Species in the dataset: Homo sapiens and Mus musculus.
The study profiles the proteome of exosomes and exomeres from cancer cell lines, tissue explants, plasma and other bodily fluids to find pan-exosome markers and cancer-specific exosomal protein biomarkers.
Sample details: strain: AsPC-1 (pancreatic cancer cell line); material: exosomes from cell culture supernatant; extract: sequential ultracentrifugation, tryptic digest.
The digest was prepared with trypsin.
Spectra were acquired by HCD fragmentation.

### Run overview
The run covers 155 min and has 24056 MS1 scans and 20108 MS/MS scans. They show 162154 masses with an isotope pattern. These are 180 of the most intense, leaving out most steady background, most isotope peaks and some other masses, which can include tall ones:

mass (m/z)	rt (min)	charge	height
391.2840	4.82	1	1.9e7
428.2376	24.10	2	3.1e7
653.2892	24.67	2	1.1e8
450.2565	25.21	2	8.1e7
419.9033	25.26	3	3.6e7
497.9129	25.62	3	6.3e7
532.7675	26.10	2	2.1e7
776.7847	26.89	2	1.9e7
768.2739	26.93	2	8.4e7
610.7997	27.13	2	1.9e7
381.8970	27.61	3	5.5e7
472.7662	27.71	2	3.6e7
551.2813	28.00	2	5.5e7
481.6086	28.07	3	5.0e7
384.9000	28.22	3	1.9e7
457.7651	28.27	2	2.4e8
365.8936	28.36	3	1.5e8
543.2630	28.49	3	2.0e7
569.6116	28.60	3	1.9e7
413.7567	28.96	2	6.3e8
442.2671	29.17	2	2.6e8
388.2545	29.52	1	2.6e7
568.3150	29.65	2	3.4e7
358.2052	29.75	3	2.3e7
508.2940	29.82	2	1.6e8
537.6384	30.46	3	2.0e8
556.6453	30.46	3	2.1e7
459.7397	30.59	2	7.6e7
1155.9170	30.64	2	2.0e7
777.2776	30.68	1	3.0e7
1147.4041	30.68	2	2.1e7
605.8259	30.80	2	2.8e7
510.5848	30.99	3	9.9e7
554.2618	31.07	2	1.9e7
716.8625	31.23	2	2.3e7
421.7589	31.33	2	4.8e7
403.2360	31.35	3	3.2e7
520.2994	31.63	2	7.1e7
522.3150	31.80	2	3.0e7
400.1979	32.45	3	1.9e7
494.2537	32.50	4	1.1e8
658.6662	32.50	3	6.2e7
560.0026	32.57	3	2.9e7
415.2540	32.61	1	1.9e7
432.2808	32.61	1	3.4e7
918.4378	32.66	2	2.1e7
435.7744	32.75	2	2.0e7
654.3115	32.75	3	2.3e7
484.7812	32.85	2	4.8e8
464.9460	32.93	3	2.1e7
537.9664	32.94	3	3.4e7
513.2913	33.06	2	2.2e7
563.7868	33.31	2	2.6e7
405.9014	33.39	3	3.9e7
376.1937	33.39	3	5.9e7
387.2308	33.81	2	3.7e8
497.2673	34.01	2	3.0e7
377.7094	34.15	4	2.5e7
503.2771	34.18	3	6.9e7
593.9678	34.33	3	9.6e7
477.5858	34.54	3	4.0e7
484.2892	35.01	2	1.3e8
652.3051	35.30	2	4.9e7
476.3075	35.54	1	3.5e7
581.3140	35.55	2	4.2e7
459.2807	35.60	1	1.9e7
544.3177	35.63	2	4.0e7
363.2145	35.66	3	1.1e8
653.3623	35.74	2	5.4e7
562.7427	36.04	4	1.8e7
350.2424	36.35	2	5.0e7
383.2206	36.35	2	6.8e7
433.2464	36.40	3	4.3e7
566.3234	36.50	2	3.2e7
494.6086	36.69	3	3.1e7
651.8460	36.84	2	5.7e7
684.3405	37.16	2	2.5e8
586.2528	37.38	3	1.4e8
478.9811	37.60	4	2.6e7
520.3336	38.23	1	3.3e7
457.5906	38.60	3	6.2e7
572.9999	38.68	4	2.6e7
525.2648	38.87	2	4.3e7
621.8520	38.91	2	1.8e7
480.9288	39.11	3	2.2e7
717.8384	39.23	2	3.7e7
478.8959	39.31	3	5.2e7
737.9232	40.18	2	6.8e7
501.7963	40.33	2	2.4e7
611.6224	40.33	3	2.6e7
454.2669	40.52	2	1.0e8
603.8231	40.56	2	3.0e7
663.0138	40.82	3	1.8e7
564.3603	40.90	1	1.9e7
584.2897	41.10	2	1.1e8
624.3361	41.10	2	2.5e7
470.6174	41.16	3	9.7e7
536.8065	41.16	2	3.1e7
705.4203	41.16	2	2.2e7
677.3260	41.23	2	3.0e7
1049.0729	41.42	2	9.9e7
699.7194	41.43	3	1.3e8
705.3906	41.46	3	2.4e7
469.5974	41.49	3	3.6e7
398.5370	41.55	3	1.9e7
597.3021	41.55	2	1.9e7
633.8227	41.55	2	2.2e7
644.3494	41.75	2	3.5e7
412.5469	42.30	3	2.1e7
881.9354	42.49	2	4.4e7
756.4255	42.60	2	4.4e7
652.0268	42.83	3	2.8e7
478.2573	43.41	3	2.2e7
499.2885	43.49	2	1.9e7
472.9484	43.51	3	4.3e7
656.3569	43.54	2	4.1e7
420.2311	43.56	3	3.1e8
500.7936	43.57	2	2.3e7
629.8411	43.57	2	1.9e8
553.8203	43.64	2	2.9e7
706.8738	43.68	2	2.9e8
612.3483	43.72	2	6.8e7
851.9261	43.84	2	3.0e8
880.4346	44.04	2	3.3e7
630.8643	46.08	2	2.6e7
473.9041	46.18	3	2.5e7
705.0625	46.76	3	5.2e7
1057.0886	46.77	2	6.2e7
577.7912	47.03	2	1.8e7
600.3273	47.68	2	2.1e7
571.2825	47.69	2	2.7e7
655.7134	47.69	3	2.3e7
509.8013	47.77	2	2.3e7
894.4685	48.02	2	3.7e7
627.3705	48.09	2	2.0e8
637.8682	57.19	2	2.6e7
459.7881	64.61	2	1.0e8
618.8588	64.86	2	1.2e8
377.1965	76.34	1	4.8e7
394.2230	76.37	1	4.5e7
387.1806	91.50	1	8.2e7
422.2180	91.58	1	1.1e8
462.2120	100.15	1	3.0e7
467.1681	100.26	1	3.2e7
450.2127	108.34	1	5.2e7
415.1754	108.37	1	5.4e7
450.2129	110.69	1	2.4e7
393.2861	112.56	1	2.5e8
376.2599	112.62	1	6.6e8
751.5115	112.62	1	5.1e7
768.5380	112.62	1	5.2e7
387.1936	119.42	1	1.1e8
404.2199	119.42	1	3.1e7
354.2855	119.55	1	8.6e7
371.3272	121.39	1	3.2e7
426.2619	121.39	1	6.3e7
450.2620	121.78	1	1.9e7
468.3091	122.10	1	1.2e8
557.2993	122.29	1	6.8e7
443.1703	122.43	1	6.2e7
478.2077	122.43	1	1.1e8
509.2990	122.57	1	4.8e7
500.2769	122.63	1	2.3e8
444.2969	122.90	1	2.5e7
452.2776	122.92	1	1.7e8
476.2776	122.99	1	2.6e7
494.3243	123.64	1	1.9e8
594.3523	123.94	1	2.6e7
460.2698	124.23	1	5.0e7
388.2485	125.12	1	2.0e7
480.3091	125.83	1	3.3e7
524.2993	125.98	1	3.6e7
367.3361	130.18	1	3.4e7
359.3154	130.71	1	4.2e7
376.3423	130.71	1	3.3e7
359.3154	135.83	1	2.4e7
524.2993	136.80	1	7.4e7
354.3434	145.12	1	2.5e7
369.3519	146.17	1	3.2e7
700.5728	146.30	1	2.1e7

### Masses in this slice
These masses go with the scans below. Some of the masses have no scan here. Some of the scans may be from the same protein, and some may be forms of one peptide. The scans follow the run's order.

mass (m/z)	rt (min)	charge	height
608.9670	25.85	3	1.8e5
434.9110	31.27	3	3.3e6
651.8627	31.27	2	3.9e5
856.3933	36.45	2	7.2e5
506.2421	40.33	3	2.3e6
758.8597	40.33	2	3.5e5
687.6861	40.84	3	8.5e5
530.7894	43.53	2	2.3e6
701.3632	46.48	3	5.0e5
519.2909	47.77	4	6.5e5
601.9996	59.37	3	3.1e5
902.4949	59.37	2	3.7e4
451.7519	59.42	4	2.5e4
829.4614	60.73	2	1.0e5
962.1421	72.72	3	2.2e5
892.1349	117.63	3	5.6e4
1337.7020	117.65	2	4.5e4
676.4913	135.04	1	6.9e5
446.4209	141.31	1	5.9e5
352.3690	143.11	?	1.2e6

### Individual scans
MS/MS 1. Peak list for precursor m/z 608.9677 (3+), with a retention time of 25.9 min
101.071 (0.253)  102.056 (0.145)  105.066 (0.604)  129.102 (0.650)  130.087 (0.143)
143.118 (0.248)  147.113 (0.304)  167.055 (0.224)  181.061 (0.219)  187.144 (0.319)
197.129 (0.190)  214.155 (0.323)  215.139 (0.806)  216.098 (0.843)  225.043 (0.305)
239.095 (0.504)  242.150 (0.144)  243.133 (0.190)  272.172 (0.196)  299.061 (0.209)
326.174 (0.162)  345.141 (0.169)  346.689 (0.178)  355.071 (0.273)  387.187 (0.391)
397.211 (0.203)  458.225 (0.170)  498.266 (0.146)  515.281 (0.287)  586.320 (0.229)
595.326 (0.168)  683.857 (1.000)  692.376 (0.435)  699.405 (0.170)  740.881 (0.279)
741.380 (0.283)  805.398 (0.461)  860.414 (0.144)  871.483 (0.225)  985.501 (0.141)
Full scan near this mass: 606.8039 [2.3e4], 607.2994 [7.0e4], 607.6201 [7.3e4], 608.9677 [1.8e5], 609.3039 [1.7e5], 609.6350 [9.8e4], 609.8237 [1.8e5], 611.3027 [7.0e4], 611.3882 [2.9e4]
Fragment assignments:
  147.113 y1
  985.501 y8
  683.857 y12^2
  740.881 y13^2
  805.398 y14^2
  216.098 b2
  345.141 b3
  129.102 y1-H2O
  130.087 y1-NH3
  101.071 Imm-Q
  102.056 Imm-E
  741.380 y13^2 isotope
Rank 1: SQENPGNLPRNEDNLK
Confidence: 0.90
Protein: Protein FAM234A (Fam234a, Q8C0Z1, Mus musculus)

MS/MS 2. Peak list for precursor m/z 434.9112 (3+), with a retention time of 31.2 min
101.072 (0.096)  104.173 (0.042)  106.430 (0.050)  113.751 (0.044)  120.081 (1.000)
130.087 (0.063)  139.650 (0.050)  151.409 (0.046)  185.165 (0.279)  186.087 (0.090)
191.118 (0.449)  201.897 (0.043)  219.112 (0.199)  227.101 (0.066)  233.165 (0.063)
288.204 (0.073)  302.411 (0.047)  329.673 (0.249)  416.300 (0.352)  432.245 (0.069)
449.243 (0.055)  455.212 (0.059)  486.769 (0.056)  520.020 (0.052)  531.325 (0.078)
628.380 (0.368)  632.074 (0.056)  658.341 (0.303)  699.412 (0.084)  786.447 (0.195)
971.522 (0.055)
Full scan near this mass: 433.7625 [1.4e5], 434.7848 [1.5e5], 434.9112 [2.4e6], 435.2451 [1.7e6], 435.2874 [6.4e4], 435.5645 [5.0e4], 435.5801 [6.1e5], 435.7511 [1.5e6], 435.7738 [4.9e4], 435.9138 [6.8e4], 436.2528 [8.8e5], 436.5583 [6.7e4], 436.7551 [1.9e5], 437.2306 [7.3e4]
Fragment assignments:
  416.300 y3
  531.325 y4
  628.380 y5
  699.412 y6
  786.447 y7
  971.522 y9
  219.112 b2
  130.087 y1-NH3
  449.243 y8-NH3^2
  191.118 a2
  186.087 GQ internal
  101.072 Imm-Q
  120.081 Imm-F
Rank 1: AFIGQSAPDIRK
Confidence: 0.99
Protein: LOC72520 protein (LOC72520, Q811J2, Mus musculus)

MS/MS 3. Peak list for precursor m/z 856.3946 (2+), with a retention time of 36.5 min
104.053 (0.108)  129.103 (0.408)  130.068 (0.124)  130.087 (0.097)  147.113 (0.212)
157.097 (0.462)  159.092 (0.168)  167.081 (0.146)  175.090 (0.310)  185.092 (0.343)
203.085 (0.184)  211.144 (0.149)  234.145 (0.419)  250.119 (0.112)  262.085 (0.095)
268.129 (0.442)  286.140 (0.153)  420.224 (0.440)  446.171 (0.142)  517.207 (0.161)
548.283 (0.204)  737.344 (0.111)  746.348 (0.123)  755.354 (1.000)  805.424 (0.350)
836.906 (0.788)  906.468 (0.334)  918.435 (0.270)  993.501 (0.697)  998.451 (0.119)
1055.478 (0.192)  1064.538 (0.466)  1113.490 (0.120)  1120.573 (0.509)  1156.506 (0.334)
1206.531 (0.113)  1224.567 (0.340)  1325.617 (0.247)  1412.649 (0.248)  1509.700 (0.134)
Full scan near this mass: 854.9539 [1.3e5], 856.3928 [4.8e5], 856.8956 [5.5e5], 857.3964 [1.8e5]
Fragment assignments:
  147.113 y1
  234.145 y2
  420.224 y3
  548.283 y4
  805.424 y7
  906.468 y8
  993.501 y9
  1064.538 y10
  1224.567 y11
  1325.617 y12
  1412.649 y13
  1509.700 y14
  755.354 y14^2
  203.085 b2
  129.103 y1-H2O
  130.087 y1-NH3
  746.348 y14-H2O^2
  175.090 a2
  157.097 PS-CO internal
  167.081 PS-H2O internal
  185.092 PS internal
  262.085 TC(cam) internal
  268.129 PST-H2O internal
  286.140 PST internal
  446.171 PSTC(cam) internal
  517.207 PSTC(cam)A internal
  104.053 Imm-M
  159.092 Imm-W
Rank 1: MAPSTC(cam)ASTGSLQWSK
Confidence: 0.99
Protein: Disintegrin and metalloproteinase domain-containing protein 10 (Adam10, O35598, Mus musculus)

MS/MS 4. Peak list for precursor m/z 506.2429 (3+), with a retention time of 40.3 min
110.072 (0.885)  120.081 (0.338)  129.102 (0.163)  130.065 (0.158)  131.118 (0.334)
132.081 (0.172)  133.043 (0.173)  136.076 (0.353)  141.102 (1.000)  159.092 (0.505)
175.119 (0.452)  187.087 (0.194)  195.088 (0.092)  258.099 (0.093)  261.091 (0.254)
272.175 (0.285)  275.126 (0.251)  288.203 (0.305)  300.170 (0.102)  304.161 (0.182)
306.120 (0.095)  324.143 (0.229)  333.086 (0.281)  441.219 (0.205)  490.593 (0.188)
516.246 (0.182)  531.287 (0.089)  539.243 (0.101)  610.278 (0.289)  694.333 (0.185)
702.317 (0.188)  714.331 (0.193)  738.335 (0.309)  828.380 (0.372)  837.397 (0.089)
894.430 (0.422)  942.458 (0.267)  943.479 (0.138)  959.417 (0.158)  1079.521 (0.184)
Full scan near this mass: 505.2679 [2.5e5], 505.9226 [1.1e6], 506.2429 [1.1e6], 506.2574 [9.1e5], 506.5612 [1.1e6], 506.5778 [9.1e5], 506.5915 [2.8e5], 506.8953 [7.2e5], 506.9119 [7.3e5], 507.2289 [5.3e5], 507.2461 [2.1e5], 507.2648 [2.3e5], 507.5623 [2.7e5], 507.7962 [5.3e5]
Fragment assignments:
  175.119 y1
  539.243 y4
  610.278 y5
  738.335 y6
  837.397 y7
  894.430 y8
  516.246 y9^2
  702.317 y12^2
  300.170 b2
  272.175 a2
  110.072 Imm-H
  120.081 Imm-F
  133.043 Imm-C(cam)
  159.092 Imm-W
Rank 1: LWADHGVQAC(cam)FGR
Confidence: 0.99
Protein: Guanine nucleotide-binding protein G(i) subunit alpha-2 (GNAI2, P04899, Homo sapiens)

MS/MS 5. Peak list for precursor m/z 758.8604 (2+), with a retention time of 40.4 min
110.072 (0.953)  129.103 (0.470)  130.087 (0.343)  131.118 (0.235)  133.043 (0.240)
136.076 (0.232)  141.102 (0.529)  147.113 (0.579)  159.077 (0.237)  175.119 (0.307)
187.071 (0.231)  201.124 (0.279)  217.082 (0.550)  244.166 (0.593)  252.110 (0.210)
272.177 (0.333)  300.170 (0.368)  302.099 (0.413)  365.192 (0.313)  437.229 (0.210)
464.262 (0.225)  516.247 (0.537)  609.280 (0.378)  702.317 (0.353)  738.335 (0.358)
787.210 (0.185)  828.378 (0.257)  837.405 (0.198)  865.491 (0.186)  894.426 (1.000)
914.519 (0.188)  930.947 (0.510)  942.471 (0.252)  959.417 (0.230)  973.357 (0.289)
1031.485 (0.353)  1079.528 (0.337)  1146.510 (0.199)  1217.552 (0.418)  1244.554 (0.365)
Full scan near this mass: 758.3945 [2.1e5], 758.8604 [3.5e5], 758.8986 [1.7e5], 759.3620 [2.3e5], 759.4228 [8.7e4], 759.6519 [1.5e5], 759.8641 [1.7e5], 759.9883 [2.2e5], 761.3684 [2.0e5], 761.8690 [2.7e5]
Same neutral mass as scan 4, at another charge and at about the same time. Recurring here: that scan's b2, y1, y6, y7, y8, y9^2 and y12^2.
Fragment assignments:
  175.119 y1
  738.335 y6
  837.405 y7
  894.426 y8
  1031.485 y9
  516.247 y9^2
  1146.510 y10
  1217.552 y11
  609.280 y11^2
  702.317 y12^2
  300.170 b2
  272.177 a2
  110.072 Imm-H
  133.043 Imm-C(cam)
Rank 1: LWADHGVQAC(cam)FGR
Confidence: 0.99
Protein: Guanine nucleotide-binding protein G(i) subunit alpha-2 (GNAI2, P04899, Homo sapiens)

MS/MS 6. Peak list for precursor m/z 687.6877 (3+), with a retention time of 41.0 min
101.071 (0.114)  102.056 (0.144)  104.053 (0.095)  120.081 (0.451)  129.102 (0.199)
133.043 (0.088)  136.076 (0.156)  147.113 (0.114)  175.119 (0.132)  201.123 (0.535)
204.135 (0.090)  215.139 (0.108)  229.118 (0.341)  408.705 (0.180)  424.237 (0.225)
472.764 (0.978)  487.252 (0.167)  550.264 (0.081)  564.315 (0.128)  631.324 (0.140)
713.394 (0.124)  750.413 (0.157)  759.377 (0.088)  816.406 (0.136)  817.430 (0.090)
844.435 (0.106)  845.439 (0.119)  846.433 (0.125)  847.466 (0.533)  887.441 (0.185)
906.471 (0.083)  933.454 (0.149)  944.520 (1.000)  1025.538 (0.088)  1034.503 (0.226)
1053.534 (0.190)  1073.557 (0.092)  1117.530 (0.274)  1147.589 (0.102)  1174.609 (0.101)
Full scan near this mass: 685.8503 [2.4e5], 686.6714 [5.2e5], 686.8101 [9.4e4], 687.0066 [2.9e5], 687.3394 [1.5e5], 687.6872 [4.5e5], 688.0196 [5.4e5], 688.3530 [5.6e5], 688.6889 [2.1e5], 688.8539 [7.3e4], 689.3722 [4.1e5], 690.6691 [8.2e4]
Fragment assignments:
  175.119 y1
  564.315 y4
  750.413 y6
  847.466 y7
  424.237 y7^2
  944.520 y8
  472.764 y8^2
  1073.557 y9
  1174.609 y10
  631.324 b5
  759.377 b6
  816.406 b7
  408.705 b7^2
  887.441 b8
  1117.530 b10
  120.081 b2-NH3^2
  1053.534 b10-CH4SO
  550.264 b10-H2O^2
  201.123 EV-CO internal
  229.118 EV internal
  101.071 Imm-Q
  102.056 Imm-E
  104.053 Imm-M
Rank 1: VREVM(ox)QGATEPPSVFLER
Confidence: 0.99
Protein: LOC72520 protein (LOC72520, Q811J2, Mus musculus)
Likely co-fragmented peptide: IRITDNMFC(cam)AGYKPGEGK [z=3] - y1 147.113, y2 204.135, y5 487.252, b6 713.394, b7 844.435, y9 906.471

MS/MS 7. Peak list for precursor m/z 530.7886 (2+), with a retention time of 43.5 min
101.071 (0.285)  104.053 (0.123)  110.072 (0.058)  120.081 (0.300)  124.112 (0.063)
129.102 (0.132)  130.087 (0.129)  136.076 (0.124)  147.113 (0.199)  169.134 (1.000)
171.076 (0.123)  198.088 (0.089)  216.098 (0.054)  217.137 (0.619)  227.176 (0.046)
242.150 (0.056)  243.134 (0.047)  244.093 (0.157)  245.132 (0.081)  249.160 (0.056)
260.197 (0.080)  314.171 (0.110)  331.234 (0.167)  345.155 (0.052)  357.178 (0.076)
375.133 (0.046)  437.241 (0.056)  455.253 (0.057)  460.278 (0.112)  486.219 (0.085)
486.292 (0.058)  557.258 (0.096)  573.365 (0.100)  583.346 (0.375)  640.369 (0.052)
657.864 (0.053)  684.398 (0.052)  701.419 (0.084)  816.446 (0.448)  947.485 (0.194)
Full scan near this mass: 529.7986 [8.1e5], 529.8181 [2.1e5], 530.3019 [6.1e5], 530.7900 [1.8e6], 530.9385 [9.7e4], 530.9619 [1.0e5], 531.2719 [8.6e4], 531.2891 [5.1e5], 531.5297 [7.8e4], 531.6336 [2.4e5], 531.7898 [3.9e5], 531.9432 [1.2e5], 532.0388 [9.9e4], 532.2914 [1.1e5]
Fragment assignments:
  147.113 y1
  260.197 y2
  331.234 y3
  460.278 y4
  573.365 y5
  701.419 y6
  816.446 y7
  947.485 y8
  245.132 b2
  129.102 y1-H2O
  130.087 y1-NH3
  684.398 y6-NH3
  217.137 a2
  314.171 LEA internal
  357.178 DQL internal
  375.133 MDQ internal
  486.219 DQLE internal
  101.071 Imm-Q
  104.053 Imm-M
Rank 1: LMDQLEALK
Confidence: 0.99
Protein: Vacuolar protein sorting-associated protein VTA1 homolog (VTA1, Q9NP79, Homo sapiens)

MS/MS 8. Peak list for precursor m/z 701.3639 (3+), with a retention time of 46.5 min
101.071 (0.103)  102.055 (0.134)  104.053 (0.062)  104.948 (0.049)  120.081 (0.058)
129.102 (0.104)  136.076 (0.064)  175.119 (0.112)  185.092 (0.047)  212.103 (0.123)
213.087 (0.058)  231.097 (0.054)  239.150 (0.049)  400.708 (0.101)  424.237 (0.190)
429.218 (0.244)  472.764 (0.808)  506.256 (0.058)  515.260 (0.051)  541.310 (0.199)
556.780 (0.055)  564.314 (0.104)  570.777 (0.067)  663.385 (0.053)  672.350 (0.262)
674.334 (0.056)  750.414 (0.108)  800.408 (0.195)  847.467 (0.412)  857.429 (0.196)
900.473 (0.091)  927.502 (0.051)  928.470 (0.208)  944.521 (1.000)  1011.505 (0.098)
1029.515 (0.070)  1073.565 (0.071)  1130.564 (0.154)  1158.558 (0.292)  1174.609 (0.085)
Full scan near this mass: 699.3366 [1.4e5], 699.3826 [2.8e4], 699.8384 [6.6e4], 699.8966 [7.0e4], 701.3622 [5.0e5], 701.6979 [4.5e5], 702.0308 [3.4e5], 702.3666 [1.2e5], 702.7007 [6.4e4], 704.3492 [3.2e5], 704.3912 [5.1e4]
Fragment assignments:
  175.119 y1
  564.314 y4
  663.385 y5
  750.414 y6
  847.467 y7
  424.237 y7^2
  944.521 y8
  472.764 y8^2
  1073.565 y9
  1174.609 y10
  541.310 b4
  672.350 b5
  800.408 b6
  400.708 b6^2
  857.429 b7
  429.218 b7^2
  928.470 b8
  1029.515 b9
  515.260 b9^2
  1158.558 b10
  927.502 y8-NH3
  1011.505 b9-H2O
  506.256 b9-H2O^2
  570.777 b10-H2O^2
  129.102 a1
  900.473 a8
  1130.564 a10
  185.092 PS internal
  213.087 TE-H2O internal
  231.097 TE internal
  101.071 Imm-Q
  102.055 Imm-E
  104.053 Imm-M
  120.081 Imm-F
Rank 1: (cam)-VREVMQGATEPPSVFLER
Confidence: 0.40
Could also be: VRE(cam)VMQGATEPPSVFLER (0.30); other (0.30)
Protein: LOC72520 protein (LOC72520, Q811J2, Mus musculus), if the peptide is right

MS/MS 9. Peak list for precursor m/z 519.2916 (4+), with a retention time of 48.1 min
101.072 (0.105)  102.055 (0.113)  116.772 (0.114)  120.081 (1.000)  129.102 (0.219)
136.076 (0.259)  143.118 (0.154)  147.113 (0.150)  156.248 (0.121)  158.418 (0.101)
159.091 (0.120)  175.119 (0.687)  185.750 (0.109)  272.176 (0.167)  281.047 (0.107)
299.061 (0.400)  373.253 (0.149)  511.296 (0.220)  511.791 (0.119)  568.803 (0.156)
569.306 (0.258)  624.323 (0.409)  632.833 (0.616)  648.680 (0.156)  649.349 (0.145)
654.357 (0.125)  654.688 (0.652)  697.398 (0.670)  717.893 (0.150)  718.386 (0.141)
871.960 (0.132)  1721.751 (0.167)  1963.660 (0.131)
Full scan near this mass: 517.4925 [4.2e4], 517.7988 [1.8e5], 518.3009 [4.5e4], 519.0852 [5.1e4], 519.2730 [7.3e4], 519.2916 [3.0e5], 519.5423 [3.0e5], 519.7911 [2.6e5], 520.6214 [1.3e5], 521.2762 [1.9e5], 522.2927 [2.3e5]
Fragment assignments:
  175.119 y1
  373.253 y3
  511.296 y8^2
  568.803 y9^2
  632.833 y10^2
  717.893 y12^2
  654.357 y16^3
  697.398 b6
  624.323 y10-NH3^2
  101.072 Imm-Q
  102.055 Imm-E
  136.076 Imm-Y
Rank 1: LQRIEGLQDYTIRDVVR
Confidence: 0.99
Protein: LOC72520 protein (LOC72520, Q811J2, Mus musculus)

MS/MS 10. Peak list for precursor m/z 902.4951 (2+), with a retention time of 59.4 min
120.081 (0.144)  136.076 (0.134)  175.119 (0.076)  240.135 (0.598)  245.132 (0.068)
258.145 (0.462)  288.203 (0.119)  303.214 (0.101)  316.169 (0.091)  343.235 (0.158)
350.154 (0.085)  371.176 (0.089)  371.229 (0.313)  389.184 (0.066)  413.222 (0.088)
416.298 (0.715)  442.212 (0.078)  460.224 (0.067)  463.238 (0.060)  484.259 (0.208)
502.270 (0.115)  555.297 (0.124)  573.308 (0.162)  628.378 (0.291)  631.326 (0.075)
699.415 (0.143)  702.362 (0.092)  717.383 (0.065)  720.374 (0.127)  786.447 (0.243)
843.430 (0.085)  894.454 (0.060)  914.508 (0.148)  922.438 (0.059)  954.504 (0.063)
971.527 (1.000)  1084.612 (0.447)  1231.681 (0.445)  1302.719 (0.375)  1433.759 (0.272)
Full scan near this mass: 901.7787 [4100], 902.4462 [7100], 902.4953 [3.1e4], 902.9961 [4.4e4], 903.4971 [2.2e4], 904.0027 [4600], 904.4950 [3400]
Against scan 2, the neutral mass is about 501.26 Da heavier. Recurring here: that scan's y3, y5, y6, y7 and y9. Shifted by that mass: scan 2's b2 to 720.374 (b7 here).
Fragment assignments:
  303.214 y2
  416.298 y3
  628.378 y5
  699.415 y6
  786.447 y7
  914.508 y8
  971.527 y9
  1084.612 y10
  1231.681 y11
  1302.719 y12
  1433.759 y13
  717.383 y13^2
  258.145 b3
  371.229 b4
  502.270 b5
  573.308 b6
  720.374 b7
  954.504 y9-NH3
  240.135 b3-H2O
  484.259 b5-H2O
  555.297 b6-H2O
  702.362 b7-H2O
  343.235 a4
  245.132 IM internal
  316.169 IMA internal
  350.154 MAF internal
  463.238 IMAF internal
  120.081 Imm-F
Rank 1: ASVIMAFIGQSAPDIRK
Confidence: 0.99
Protein: LOC72520 protein (LOC72520, Q811J2, Mus musculus)

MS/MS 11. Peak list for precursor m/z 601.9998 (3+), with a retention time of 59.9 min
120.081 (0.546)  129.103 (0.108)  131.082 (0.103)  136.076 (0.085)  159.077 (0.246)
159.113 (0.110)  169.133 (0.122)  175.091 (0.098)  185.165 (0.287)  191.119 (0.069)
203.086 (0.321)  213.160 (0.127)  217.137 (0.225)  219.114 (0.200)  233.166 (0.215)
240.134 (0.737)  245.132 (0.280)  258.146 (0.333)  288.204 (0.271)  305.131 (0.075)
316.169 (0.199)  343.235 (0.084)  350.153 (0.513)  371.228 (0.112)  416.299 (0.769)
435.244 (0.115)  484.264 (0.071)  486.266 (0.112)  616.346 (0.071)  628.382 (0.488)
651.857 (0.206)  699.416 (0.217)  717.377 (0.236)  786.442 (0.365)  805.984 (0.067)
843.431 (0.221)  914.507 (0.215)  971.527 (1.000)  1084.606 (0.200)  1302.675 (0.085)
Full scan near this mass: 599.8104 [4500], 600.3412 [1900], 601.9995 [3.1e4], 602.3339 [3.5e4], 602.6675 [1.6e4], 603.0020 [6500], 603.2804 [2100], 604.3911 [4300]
The same neutral mass as scan 10, in a different charge state and at about the same time. The peaks in common include that scan's y3, y5, y6, y7, y8, y9, y10 and y13^2.
Fragment assignments:
  416.299 y3
  628.382 y5
  699.416 y6
  786.442 y7
  914.507 y8
  971.527 y9
  486.266 y9^2
  1084.606 y10
  616.346 y11^2
  651.857 y12^2
  717.377 y13^2
  159.077 b2
  258.146 b3
  371.228 b4
  129.103 y1-H2O
  240.134 b3-H2O
  484.264 b5-H2O
  131.082 a2
  343.235 a4
  175.091 MA-CO internal
  185.165 VI-CO internal
  191.119 AF-CO internal
  203.086 MA internal
  213.160 VI internal
  217.137 IM-CO internal
  219.114 AF internal
  245.132 IM internal
  316.169 IMA internal
  350.153 MAF internal
  120.081 Imm-F
Rank 1: ASVIMAFIGQSAPDIRK
Confidence: 0.99
Protein: LOC72520 protein (LOC72520, Q811J2, Mus musculus)

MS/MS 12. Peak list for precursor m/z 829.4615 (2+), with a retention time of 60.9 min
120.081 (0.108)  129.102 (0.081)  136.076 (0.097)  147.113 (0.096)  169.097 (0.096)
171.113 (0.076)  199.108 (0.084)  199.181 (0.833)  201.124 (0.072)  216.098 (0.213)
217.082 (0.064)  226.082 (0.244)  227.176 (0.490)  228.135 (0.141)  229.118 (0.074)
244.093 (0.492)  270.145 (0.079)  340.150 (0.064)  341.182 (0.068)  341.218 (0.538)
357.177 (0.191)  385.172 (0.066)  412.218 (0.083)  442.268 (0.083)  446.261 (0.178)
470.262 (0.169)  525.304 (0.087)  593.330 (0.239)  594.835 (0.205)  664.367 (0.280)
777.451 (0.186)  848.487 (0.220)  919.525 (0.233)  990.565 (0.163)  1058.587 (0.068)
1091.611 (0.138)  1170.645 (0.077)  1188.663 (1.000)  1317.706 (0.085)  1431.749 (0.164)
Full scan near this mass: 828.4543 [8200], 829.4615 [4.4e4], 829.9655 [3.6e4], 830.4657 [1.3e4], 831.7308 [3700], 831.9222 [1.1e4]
Fragment assignments: none made
Rank 1: no reliable match

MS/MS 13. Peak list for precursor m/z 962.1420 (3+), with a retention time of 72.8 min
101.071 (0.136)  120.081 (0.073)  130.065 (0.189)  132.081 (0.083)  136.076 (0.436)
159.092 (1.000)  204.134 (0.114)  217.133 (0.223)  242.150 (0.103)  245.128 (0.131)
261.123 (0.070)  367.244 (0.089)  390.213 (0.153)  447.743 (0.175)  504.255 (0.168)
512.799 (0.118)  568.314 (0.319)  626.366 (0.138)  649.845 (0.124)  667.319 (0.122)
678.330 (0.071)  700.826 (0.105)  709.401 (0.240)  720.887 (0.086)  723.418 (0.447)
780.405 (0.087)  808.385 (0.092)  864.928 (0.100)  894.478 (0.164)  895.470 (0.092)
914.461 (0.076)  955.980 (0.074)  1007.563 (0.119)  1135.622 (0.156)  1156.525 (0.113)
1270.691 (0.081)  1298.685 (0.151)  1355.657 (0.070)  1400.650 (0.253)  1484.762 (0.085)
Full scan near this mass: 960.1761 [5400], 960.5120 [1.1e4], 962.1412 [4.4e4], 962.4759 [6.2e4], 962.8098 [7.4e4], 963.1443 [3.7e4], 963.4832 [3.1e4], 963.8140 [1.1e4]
Fragment assignments: none made
Rank 1: no reliable match

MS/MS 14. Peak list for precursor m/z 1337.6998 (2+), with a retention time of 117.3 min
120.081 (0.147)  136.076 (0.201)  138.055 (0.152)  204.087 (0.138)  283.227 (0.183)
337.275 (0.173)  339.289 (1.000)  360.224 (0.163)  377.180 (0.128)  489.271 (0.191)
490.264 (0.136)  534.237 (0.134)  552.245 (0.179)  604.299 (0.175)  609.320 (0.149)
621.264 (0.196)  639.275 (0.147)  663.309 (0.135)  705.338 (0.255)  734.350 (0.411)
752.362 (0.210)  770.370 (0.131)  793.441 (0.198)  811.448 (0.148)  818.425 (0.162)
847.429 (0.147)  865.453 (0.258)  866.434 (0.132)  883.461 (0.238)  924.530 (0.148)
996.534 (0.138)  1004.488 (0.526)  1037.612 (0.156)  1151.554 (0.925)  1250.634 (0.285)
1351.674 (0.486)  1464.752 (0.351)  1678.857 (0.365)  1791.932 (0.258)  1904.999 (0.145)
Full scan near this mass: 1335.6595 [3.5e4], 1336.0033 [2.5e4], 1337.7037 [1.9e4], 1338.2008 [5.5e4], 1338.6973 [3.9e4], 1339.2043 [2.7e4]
Fragment assignments:
  360.224 y3
  489.271 y4
  604.299 y5
  705.338 y6
  818.425 y7
  1004.488 y9
  1151.554 y10
  1250.634 y11
  1351.674 y12
  1464.752 y13
  1678.857 y15
  1791.932 y16
  1904.999 y17
  770.370 b7
  883.461 b8
  996.534 b9
  552.245 b5-H2O
  639.275 b6-H2O
  752.362 b7-H2O
  865.453 b8-H2O
  120.081 Imm-F
  136.076 Imm-Y
Rank 1: SFYTASLLIDVITVFGELTDENVK
Confidence: 0.99
Protein: Vacuolar protein sorting-associated protein VTA1 homolog (VTA1, Q9NP79, Homo sapiens)

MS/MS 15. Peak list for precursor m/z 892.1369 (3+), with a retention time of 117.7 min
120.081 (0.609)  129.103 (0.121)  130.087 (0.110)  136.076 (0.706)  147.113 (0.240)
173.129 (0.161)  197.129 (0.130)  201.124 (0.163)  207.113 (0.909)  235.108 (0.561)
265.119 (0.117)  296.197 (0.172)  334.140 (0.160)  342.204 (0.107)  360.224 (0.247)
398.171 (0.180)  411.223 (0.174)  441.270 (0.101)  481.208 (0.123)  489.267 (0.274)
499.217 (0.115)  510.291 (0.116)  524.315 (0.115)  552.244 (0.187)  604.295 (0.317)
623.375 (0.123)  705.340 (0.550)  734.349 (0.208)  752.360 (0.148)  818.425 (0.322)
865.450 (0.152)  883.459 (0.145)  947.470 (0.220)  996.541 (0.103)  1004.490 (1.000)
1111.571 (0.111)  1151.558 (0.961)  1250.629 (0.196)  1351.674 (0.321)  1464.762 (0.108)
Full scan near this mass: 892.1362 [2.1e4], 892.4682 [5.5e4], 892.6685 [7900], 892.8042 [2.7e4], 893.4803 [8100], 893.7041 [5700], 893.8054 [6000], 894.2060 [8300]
Same neutral mass as scan 14, in a different charge state and at about the same time. Recurring here: that scan's y5, y6, y7, y9, y10, y11, y12 and y13.
Fragment assignments:
  147.113 y1
  360.224 y3
  489.267 y4
  604.295 y5
  705.340 y6
  818.425 y7
  947.470 y8
  1004.490 y9
  1151.558 y10
  1250.629 y11
  1351.674 y12
  1464.762 y13
  235.108 b2
  398.171 b3
  499.217 b4
  883.459 b8
  996.541 b9
  1111.571 b10
  129.103 y1-H2O
  130.087 y1-NH3
  481.208 b4-H2O
  552.244 b5-H2O
  752.360 b7-H2O
  865.450 b8-H2O
  207.113 a2
  173.129 SL-CO internal
  201.124 SL internal
  265.119 YT internal
  334.140 FGE internal
  342.204 LID internal
  441.270 LIDV internal
  120.081 Imm-F
  136.076 Imm-Y
Rank 1: SFYTASLLIDVITVFGELTDENVK
Confidence: 0.99
Protein: Vacuolar protein sorting-associated protein VTA1 homolog (VTA1, Q9NP79, Homo sapiens)

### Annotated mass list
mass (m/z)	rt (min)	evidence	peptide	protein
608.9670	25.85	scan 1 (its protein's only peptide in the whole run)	SQENPGNLPRNEDNLK	Fam234a (rests on one peptide)
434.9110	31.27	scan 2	AFIGQSAPDIRK	LOC72520 protein (Q811J2)
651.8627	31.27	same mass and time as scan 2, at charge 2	AFIGQSAPDIRK	LOC72520 protein (Q811J2)
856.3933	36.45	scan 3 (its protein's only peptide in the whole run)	MAPSTC(cam)ASTGSLQWSK	Adam10 (rests on one peptide)
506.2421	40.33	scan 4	LWADHGVQAC(cam)FGR	GNAI2
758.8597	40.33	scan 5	LWADHGVQAC(cam)FGR	GNAI2
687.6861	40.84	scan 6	VREVM(ox)QGATEPPSVFLER	LOC72520 protein (Q811J2)
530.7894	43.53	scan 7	LMDQLEALK	VTA1
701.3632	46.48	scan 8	(cam)-VREVMQGATEPPSVFLER (only a guess)	LOC72520 protein (Q811J2), if the peptide is right
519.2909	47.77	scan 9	LQRIEGLQDYTIRDVVR	LOC72520 protein (Q811J2)
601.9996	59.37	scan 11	ASVIMAFIGQSAPDIRK	LOC72520 protein (Q811J2)
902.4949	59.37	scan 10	ASVIMAFIGQSAPDIRK	LOC72520 protein (Q811J2)
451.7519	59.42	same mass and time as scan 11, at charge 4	ASVIMAFIGQSAPDIRK	LOC72520 protein (Q811J2)
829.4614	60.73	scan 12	unassigned	-
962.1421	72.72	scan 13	unassigned	-
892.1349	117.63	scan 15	SFYTASLLIDVITVFGELTDENVK	VTA1
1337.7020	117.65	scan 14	SFYTASLLIDVITVFGELTDENVK	VTA1
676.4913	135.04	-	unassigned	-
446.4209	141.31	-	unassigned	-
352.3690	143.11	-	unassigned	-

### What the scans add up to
- Scans 2, 6, 9, 10 and 11: 4 peptides of LOC72520 protein (LOC72520, Q811J2, Mus musculus). These scans cover residues 402-419, 439-455 and 457-473 of its 496 residues. Scan 8 may belong here too.
- Scans 7, 14 and 15: 2 peptides of Vacuolar protein sorting-associated protein VTA1 homolog (VTA1, Q9NP79, Homo sapiens). These scans cover residues 63-71 and 117-140 of its 307 residues.